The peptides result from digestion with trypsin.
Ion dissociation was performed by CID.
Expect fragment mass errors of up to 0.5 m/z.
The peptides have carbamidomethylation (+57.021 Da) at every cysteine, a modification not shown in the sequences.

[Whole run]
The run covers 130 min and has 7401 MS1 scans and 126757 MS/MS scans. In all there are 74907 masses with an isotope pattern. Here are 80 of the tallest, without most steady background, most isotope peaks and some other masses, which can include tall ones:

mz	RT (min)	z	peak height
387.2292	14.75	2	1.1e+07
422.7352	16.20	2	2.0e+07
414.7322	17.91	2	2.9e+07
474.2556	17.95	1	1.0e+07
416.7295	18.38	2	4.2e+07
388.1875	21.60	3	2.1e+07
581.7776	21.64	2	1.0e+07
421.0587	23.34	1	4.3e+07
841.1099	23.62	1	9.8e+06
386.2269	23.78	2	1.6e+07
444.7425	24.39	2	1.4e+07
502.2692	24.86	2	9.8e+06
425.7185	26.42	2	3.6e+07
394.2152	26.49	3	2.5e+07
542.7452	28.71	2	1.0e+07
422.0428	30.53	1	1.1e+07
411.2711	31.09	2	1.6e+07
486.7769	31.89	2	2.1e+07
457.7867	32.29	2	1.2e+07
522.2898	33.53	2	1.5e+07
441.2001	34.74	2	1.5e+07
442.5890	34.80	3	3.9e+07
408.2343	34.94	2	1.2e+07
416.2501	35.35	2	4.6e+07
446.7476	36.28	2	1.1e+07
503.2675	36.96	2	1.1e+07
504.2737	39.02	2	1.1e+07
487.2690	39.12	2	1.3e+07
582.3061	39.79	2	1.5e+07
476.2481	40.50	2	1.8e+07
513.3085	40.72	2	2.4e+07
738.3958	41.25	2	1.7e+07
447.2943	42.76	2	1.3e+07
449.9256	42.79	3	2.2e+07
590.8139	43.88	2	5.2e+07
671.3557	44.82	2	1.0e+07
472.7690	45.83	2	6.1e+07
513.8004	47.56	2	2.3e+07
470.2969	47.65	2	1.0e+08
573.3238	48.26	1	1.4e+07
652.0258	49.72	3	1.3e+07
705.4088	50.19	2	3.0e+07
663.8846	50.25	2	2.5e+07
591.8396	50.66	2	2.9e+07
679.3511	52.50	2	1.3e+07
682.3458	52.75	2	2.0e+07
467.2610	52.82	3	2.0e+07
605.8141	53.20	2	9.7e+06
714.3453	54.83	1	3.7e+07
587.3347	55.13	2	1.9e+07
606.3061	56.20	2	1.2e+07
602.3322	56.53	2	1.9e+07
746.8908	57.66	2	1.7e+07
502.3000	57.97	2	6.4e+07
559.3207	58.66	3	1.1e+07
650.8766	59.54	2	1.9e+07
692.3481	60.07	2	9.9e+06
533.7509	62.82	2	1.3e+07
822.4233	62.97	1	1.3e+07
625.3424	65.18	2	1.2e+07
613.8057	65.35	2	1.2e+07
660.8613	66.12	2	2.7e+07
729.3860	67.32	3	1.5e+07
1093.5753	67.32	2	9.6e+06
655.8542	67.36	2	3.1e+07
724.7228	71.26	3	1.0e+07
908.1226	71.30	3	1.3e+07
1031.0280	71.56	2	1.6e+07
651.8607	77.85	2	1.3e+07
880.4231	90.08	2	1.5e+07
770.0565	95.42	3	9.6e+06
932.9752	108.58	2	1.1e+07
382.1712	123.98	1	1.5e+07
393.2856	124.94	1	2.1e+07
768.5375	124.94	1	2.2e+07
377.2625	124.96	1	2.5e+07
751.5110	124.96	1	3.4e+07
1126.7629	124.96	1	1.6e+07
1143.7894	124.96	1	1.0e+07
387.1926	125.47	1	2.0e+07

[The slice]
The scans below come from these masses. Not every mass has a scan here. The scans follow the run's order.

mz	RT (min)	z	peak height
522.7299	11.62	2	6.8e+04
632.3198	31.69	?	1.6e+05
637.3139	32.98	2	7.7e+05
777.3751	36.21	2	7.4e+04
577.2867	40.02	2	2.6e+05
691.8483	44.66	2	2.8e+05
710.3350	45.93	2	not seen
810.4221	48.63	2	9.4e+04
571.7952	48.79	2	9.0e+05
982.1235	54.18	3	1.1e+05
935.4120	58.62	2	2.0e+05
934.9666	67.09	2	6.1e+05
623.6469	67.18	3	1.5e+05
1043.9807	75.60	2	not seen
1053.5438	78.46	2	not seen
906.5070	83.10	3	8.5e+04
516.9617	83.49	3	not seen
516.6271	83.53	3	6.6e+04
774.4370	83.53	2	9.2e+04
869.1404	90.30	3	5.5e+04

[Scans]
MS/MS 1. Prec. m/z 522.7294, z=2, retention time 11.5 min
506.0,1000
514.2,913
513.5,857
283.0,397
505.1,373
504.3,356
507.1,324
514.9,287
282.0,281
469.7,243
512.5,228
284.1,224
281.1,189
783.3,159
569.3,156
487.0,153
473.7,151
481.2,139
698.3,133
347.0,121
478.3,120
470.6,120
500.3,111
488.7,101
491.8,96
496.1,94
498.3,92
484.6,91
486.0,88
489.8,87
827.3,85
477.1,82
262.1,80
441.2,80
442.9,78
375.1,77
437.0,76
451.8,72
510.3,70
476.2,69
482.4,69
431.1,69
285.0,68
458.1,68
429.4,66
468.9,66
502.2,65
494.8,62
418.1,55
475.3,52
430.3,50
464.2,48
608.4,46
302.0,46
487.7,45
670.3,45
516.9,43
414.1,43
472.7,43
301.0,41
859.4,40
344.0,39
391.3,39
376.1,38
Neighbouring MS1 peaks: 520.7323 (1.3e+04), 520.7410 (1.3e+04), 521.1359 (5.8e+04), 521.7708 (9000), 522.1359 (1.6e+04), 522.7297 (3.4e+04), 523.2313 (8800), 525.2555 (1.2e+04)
Top candidate: CGEEGHISR - 0.99
What each peak is: 513.5 = precursor-H2O++; 783.3 = b7+; 569.3 = y5+; 698.3 = y6+; 347.0 = b3+; 827.3 = y7+; 262.1 = y2+; 375.1 = y3+; 476.2 = b4+; 458.1 = b4-H2O+; 670.3 = b6+

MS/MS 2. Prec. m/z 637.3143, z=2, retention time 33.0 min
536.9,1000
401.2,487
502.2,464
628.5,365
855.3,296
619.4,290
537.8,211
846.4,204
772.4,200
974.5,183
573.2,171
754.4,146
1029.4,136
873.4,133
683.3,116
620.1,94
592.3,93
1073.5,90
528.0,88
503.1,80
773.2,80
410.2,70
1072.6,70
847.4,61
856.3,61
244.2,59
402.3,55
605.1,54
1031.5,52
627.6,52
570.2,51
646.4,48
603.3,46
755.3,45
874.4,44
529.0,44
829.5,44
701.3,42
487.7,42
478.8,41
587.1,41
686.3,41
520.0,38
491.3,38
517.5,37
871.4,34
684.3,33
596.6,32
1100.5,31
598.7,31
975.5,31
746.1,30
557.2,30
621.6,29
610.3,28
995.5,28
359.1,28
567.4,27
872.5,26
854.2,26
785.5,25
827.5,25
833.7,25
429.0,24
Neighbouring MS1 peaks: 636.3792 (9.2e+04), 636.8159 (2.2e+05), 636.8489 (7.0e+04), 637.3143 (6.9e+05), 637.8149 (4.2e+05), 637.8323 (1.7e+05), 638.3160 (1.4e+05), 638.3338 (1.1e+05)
Top candidate: EAVQCLATPER - 0.98
What each peak is: 401.2 = y3+; 502.2 = y4+; 628.5 = precursor-H2O++; 855.3 = b8-H2O+; 846.4 = y7+; 772.4 = b7+; 974.5 = y8+; 573.2 = y5+; 754.4 = b7-H2O+; 873.4 = b8+; 683.3 = b6-H2O+; 1073.5 = y9+; 503.1 = y4+ iso1; 773.2 = b7+ iso1; 410.2 = b4-H2O+; 847.4 = y7+ iso1; 402.3 = y3+ iso1; 570.2 = b5-H2O+; 874.4 = b8+ iso1; 701.3 = b6+; 487.7 = y8++; 686.3 = y6+; 975.5 = y8+ iso1

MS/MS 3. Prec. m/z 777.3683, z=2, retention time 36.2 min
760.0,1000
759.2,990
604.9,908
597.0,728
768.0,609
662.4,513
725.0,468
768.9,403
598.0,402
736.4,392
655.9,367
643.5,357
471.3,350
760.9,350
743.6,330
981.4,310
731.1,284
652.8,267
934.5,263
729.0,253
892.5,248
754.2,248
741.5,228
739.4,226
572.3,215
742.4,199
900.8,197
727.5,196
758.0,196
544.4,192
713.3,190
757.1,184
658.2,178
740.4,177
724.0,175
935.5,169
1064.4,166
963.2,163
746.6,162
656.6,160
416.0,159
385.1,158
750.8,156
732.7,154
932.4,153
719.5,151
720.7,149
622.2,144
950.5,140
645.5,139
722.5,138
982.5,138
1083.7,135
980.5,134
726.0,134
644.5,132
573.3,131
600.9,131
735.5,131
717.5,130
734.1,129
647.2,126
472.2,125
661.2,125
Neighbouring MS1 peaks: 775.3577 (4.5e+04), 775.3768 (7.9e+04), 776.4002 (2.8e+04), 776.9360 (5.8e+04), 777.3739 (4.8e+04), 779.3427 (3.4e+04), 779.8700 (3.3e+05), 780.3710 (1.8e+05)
Top candidate: ELCSEYQATGPVAK selected as M+1 - 0.75
What each peak is: 768.0 = precursor-H2O++; 655.9 = y12++; 643.5 = y7+; 471.3 = y5+; 981.4 = b8+; 934.5 = y9+; 754.2 = a6+; 572.3 = y6+; 935.5 = y9+ iso1; 1064.4 = b9-H2O+; 385.1 = b3-H2O+; 982.5 = b8+ iso1; 644.5 = y7+ iso1

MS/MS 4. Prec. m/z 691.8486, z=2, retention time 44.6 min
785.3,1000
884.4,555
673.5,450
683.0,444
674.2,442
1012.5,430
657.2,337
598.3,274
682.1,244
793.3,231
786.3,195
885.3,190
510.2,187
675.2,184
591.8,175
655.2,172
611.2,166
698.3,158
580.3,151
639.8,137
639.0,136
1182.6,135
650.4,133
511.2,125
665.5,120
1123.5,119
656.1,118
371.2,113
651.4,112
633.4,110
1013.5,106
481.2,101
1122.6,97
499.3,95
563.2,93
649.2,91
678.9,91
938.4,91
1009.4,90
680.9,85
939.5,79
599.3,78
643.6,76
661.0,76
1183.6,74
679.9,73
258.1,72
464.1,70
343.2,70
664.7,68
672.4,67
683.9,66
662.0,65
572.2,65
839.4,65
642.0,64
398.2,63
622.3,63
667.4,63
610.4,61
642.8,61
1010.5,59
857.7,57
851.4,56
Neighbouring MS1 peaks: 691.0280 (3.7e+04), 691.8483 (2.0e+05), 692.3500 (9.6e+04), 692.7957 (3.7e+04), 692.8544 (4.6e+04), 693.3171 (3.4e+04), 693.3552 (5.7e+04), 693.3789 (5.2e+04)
Top candidate: SLGLQVSSTGYDR - 0.99
What each peak is: 785.3 = y7+; 884.4 = y8+; 683.0 = precursor-H2O++; 1012.5 = y9+; 598.3 = b6+; 786.3 = y7+ iso1; 885.3 = y8+ iso1; 510.2 = y4+; 591.8 = y11++; 611.2 = y5+; 698.3 = y6+; 580.3 = b6-H2O+; 1182.6 = y11+; 371.2 = b4+; 1013.5 = y9+ iso1; 481.2 = b5-H2O+; 499.3 = b5+; 563.2 = y10++; 599.3 = b6+ iso1; 1183.6 = y11+ iso1; 258.1 = b3+; 343.2 = a4+; 667.4 = b7-H2O+

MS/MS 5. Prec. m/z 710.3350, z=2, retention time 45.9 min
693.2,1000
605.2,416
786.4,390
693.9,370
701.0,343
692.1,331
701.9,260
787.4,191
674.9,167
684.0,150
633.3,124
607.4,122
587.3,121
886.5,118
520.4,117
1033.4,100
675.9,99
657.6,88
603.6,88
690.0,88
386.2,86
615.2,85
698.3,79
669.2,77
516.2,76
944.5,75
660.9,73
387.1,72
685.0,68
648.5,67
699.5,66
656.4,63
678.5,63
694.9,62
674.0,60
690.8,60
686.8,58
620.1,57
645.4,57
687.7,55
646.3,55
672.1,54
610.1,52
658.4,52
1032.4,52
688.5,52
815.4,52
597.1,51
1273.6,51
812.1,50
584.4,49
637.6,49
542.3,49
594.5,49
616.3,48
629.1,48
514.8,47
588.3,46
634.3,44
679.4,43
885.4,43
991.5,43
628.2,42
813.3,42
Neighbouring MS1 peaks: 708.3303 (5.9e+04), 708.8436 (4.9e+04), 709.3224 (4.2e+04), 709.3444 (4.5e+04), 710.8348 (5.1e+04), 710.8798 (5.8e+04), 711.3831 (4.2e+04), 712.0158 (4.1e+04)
Top candidate: ESAMDVPTNLDAR selected as M+1 - 0.75
What each peak is: 786.4 = y7+; 701.0 = precursor-H2O++; 787.4 = y7+ iso1; 633.3 = b6+; 615.2 = b6-H2O+; 516.2 = b5-H2O+; 645.4 = y12++; 634.3 = b6+ iso1; 885.4 = y8+

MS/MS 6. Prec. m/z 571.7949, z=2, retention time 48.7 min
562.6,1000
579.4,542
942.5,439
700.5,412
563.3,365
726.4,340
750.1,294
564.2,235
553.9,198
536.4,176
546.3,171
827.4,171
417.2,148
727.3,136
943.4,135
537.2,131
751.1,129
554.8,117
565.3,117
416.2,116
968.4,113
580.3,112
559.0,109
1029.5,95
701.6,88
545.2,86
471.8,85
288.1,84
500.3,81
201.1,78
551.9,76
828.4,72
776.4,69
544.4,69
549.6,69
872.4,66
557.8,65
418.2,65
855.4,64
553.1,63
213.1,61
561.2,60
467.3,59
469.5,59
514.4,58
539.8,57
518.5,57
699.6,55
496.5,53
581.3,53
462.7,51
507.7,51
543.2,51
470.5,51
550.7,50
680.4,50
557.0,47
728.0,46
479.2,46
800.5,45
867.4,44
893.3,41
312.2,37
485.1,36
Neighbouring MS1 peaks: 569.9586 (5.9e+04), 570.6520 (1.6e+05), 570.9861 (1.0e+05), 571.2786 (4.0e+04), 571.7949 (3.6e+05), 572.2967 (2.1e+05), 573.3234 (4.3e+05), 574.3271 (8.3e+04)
Top candidate: LSDTFYQIR - 0.99
What each peak is: 562.6 = precursor-H2O++; 579.4 = y4+; 942.5 = y7+; 726.4 = y5+; 546.3 = b5-H2O+; 827.4 = y6+; 417.2 = b4+; 727.3 = b6+; 943.4 = y7+ iso1; 416.2 = y3+; 968.4 = b8+; 580.3 = y4+ iso1; 1029.5 = y8+; 471.8 = y7++; 288.1 = a3+ or y2+; 201.1 = b2+; 828.4 = y6+ iso1; 855.4 = b7+

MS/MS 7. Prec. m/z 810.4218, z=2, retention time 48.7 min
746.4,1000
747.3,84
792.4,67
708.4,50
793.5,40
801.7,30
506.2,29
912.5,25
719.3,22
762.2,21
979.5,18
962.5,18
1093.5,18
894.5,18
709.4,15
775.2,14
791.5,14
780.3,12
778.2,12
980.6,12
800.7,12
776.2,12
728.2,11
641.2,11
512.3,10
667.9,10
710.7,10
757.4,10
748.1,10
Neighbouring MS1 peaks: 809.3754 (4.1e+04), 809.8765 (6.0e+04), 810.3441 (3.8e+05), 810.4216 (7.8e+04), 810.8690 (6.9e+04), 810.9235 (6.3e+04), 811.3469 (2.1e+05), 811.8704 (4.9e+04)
Top candidate: DAVVQQGTLPVYSSR - 0.90
What each peak is: 708.4 = y6+; 912.5 = b9+; 709.4 = y6+ iso1

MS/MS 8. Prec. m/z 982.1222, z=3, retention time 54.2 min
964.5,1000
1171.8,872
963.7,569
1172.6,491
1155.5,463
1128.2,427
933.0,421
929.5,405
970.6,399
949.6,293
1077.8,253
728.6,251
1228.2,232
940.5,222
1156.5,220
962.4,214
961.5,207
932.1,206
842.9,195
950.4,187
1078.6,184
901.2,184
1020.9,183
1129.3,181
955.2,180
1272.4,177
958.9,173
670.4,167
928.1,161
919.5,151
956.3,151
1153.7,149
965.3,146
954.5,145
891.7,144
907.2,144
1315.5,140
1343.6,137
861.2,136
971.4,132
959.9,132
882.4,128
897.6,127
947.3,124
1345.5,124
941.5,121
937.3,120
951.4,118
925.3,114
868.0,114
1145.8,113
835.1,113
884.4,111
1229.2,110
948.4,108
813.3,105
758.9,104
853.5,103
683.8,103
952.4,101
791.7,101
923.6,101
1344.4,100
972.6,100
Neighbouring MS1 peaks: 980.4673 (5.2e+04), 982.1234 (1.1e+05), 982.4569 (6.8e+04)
Top candidate: QEGSSLSTNVQEQQGSKPLCDFSNFR selected as M+1 - 0.85
What each peak is: 1171.8 = y20++; 1155.5 = y9+; 1128.2 = y19++; 1077.8 = y18++; 1228.2 = y21++; 1156.5 = y9+ iso1; 670.4 = y5+; 907.2 = y15++; 1343.6 = y24++; 758.9 = b14++

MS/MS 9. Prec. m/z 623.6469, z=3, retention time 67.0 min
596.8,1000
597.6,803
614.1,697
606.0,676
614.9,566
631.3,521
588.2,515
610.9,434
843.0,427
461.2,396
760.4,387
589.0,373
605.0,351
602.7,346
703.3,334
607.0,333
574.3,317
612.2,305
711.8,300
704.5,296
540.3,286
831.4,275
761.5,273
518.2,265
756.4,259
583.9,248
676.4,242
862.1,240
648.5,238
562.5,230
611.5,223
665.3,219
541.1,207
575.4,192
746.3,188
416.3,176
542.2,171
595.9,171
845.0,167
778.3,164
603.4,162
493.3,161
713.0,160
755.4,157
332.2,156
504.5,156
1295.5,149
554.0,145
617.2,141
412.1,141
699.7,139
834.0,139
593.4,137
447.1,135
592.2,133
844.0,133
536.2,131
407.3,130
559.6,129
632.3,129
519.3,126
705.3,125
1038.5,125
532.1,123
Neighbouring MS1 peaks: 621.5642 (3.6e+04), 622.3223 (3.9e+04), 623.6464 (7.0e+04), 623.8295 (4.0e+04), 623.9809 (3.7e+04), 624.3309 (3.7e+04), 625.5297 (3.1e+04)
Top candidate: LAYVALDYEQELENAK - 0.99
What each peak is: 631.3 = b6+; 843.0 = y14++; 461.2 = y4+; 760.4 = b13-H2O++; 703.3 = y6+; 574.3 = y5+; 711.8 = y12++; 831.4 = y7+; 518.2 = b5+; 583.9 = b10++; 676.4 = y11++; 862.1 = b15++; 648.5 = b11++; 562.5 = y9++; 746.3 = b7+; 416.3 = y7++; 603.4 = a6+; 332.2 = y3+; 1295.5 = b11+; 834.0 = y14-H2O++; 632.3 = b6+ iso1; 1038.5 = b9+

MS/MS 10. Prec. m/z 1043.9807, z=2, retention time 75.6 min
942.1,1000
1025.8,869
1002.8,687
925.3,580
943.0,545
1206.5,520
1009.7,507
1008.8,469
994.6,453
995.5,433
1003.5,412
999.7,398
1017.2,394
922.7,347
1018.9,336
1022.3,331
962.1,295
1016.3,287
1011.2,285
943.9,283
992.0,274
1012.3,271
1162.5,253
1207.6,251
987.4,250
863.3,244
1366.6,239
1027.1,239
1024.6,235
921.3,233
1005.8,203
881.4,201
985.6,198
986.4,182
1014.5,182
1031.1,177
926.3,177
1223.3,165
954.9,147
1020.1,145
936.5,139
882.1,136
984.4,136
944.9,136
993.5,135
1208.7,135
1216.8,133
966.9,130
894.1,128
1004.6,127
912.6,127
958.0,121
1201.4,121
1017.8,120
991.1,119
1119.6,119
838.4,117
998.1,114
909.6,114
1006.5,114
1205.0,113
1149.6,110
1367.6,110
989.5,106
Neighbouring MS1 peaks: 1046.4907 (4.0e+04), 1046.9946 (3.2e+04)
Top candidate: EITDDFCPALSMQQLYR - 0.90
What each peak is: 925.3 = y7+; 1206.5 = y10+; 1162.5 = b10+; 1207.6 = y10+ iso1; 863.3 = b7-H2O+; 1366.6 = y11+; 881.4 = b7+; 926.3 = y7+ iso1; 838.4 = y6+; 1367.6 = y11+ iso1

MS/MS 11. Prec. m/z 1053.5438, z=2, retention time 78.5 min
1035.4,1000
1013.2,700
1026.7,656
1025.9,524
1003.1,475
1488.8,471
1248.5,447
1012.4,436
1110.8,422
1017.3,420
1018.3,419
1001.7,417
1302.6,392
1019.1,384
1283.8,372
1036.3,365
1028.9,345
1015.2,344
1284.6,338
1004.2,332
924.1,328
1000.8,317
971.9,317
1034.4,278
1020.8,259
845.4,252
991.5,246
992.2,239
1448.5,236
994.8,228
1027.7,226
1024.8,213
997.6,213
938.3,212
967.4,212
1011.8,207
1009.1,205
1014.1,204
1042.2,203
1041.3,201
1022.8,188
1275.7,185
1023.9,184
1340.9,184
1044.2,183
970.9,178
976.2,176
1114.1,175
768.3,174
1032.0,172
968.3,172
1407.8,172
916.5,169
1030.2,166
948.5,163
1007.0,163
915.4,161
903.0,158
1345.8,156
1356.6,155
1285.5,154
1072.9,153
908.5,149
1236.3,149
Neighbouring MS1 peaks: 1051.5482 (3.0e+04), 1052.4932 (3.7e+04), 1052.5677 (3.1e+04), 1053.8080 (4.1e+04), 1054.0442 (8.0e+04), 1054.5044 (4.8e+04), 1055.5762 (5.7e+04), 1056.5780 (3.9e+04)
Top candidate: ATSISSASVDDAGVIEELITK - 0.90
What each peak is: 1488.8 = y14+; 1001.7 = y9+; 1302.6 = y12+; 924.1 = y18++; 1034.4 = b11+; 845.4 = y7+; 1356.6 = b15-H2O+

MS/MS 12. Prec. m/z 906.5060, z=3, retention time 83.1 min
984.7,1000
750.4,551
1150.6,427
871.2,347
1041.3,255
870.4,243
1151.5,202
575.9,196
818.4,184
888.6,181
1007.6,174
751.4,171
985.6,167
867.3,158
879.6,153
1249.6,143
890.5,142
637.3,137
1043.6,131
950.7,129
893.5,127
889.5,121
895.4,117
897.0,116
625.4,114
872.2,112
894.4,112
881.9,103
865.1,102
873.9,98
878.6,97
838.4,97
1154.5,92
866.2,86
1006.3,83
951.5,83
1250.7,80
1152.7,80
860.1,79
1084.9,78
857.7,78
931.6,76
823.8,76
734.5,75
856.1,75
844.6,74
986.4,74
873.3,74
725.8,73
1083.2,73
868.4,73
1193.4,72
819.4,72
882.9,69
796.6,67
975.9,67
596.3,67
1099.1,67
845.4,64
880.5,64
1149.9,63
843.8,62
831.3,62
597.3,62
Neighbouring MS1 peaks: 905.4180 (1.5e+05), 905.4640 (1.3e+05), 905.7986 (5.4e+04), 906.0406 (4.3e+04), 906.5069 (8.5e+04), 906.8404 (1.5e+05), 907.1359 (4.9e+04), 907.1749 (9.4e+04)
Top candidate: AVPQAAVLPPVPGATVVPFTAMQAAVSK - 0.90
What each peak is: 984.7 = y20++; 750.4 = b8+; 1150.6 = y11+; 1041.3 = y21++; 1151.5 = y11+ iso1; 575.9 = y11++; 751.4 = b8+ iso1; 1249.6 = y12+; 637.3 = b7+; 1043.6 = b11+; 625.4 = y12++; 878.6 = y18-H2O++; 838.4 = y17++; 1250.7 = y12+ iso1

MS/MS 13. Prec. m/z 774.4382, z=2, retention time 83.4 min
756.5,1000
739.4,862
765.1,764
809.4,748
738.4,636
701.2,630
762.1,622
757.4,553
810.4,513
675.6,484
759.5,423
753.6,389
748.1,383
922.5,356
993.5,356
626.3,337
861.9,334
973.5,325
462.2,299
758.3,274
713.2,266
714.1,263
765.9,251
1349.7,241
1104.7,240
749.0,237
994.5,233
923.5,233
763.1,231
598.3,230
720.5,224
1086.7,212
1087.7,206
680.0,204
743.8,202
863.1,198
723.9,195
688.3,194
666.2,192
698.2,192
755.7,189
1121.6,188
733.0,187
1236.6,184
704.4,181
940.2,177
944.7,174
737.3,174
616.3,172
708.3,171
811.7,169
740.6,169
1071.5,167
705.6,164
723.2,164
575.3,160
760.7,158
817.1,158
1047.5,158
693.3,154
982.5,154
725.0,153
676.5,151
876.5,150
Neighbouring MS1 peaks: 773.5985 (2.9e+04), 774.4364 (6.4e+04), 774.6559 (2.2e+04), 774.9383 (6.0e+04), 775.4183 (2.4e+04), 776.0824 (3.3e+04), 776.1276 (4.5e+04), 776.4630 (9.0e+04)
Top candidate: VVIDQAIAYLDSLK - 0.99
What each peak is: 739.4 = b7+; 765.1 = precursor-H2O++; 809.4 = y7+; 738.4 = y6+; 675.6 = y12++; 922.5 = y8+; 993.5 = y9+; 626.3 = b6+; 973.5 = b9+; 462.2 = y4+; 1349.7 = y12+; 994.5 = y9+ iso1; 923.5 = y8+ iso1; 598.3 = a6+; 1086.7 = b10+; 1121.6 = y10+; 1236.6 = y11+; 740.6 = b7+ iso1; 575.3 = y5+

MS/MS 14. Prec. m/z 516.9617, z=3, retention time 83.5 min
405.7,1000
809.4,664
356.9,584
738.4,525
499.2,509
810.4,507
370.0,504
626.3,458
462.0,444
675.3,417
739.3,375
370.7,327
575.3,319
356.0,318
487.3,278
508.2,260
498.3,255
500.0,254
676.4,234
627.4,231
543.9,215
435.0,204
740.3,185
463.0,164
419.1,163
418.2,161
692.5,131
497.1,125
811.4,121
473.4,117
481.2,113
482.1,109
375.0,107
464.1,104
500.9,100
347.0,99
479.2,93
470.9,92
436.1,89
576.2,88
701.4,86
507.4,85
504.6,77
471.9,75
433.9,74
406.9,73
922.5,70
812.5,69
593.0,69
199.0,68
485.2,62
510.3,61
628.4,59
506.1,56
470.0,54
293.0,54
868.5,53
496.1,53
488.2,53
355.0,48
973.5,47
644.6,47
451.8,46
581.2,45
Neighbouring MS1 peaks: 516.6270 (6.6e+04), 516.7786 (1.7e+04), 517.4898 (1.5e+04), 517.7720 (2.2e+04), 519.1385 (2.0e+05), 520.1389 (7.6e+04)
Top candidate: VVIDQAIAYLDSLK selected as M+1 - 0.99
What each peak is: 405.7 = b8++ or y7++; 809.4 = y7+; 738.4 = y6+; 626.3 = b6+; 462.0 = y8++ or y4+; 675.3 = y12++; 370.7 = b7++; 575.3 = y5+; 487.3 = b9++; 627.4 = b6+ iso1; 543.9 = b10++; 692.5 = b13-H2O++; 576.2 = y5+ iso1; 701.4 = b13++; 922.5 = y8+; 199.0 = b2+; 973.5 = b9+

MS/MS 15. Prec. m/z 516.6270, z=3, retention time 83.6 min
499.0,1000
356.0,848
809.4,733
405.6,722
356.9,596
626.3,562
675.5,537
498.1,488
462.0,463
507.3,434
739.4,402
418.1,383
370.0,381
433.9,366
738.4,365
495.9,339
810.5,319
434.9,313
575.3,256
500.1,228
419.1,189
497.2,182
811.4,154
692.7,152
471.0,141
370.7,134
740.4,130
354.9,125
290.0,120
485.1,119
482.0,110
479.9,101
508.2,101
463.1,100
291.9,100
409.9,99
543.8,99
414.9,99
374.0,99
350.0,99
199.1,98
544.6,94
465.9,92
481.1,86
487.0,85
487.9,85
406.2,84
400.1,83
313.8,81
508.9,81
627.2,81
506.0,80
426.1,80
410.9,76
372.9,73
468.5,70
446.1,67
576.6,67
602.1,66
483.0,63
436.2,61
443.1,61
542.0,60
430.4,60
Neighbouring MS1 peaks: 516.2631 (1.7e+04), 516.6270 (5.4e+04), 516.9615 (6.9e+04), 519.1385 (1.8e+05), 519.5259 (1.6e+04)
Same neutral mass as scan 13, at another charge and at about the same time. Recurring here: that scan's b6+, b7+, y5+, y6+, y7+ and y12++.
Top candidate: VVIDQAIAYLDSLK - 0.99
What each peak is: 809.4 = y7+; 626.3 = b6+; 675.5 = y12++; 462.0 = y8++; 739.4 = b7+; 738.4 = y6+; 575.3 = y5+; 497.2 = y9++; 370.7 = b7++; 740.4 = b7+ iso1; 543.8 = b10++; 199.1 = b2+; 406.2 = b8++; 627.2 = b6+ iso1

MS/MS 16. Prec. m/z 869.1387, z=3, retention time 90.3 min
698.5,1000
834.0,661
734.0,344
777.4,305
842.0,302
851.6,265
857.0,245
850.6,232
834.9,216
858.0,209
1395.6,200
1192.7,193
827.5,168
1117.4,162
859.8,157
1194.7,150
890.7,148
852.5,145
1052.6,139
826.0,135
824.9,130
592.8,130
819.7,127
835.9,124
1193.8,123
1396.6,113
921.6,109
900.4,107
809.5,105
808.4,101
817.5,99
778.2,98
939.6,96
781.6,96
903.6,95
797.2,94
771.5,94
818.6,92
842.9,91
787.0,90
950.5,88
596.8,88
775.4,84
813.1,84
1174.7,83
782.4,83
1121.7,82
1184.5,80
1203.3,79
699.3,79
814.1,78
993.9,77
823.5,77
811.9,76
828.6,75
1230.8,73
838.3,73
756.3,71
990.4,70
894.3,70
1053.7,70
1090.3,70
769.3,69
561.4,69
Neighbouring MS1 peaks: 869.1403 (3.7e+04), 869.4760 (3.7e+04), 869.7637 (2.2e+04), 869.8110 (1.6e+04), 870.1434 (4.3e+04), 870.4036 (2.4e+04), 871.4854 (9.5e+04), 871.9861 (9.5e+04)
Top candidate: TVLLSIQALLSAPNPDDPLSENVAK - 0.90
What each peak is: 698.5 = y13++; 834.0 = y16++; 734.0 = y14++; 777.4 = y15++; 1395.6 = y13+; 890.7 = y17++; 1052.6 = b10+; 592.8 = y11++; 1396.6 = y13+ iso1; 808.4 = b16-H2O++ or b8-H2O+; 817.5 = b16++; 596.8 = b12-H2O++; 1184.5 = y11+; 1203.3 = y23++; 1053.7 = b10+ iso1; 1090.3 = y21++

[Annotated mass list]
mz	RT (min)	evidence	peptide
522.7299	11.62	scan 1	CGEEGHISR
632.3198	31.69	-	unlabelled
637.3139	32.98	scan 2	EAVQCLATPER
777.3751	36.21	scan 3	ELCSEYQATGPVAK selected as M+1 (uncertain)
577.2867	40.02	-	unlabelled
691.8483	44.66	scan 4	SLGLQVSSTGYDR
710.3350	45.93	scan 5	ESAMDVPTNLDAR selected as M+1 (uncertain)
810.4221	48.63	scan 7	DAVVQQGTLPVYSSR
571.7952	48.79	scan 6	LSDTFYQIR
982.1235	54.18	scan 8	QEGSSLSTNVQEQQGSKPLCDFSNFR selected as M+1
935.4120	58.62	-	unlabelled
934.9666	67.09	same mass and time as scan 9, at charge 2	LAYVALDYEQELENAK
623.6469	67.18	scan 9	LAYVALDYEQELENAK
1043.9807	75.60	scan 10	EITDDFCPALSMQQLYR
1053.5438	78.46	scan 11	ATSISSASVDDAGVIEELITK
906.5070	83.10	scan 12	AVPQAAVLPPVPGATVVPFTAMQAAVSK
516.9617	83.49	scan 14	VVIDQAIAYLDSLK selected as M+1
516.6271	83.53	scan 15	VVIDQAIAYLDSLK
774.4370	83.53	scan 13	VVIDQAIAYLDSLK
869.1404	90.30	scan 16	TVLLSIQALLSAPNPDDPLSENVAK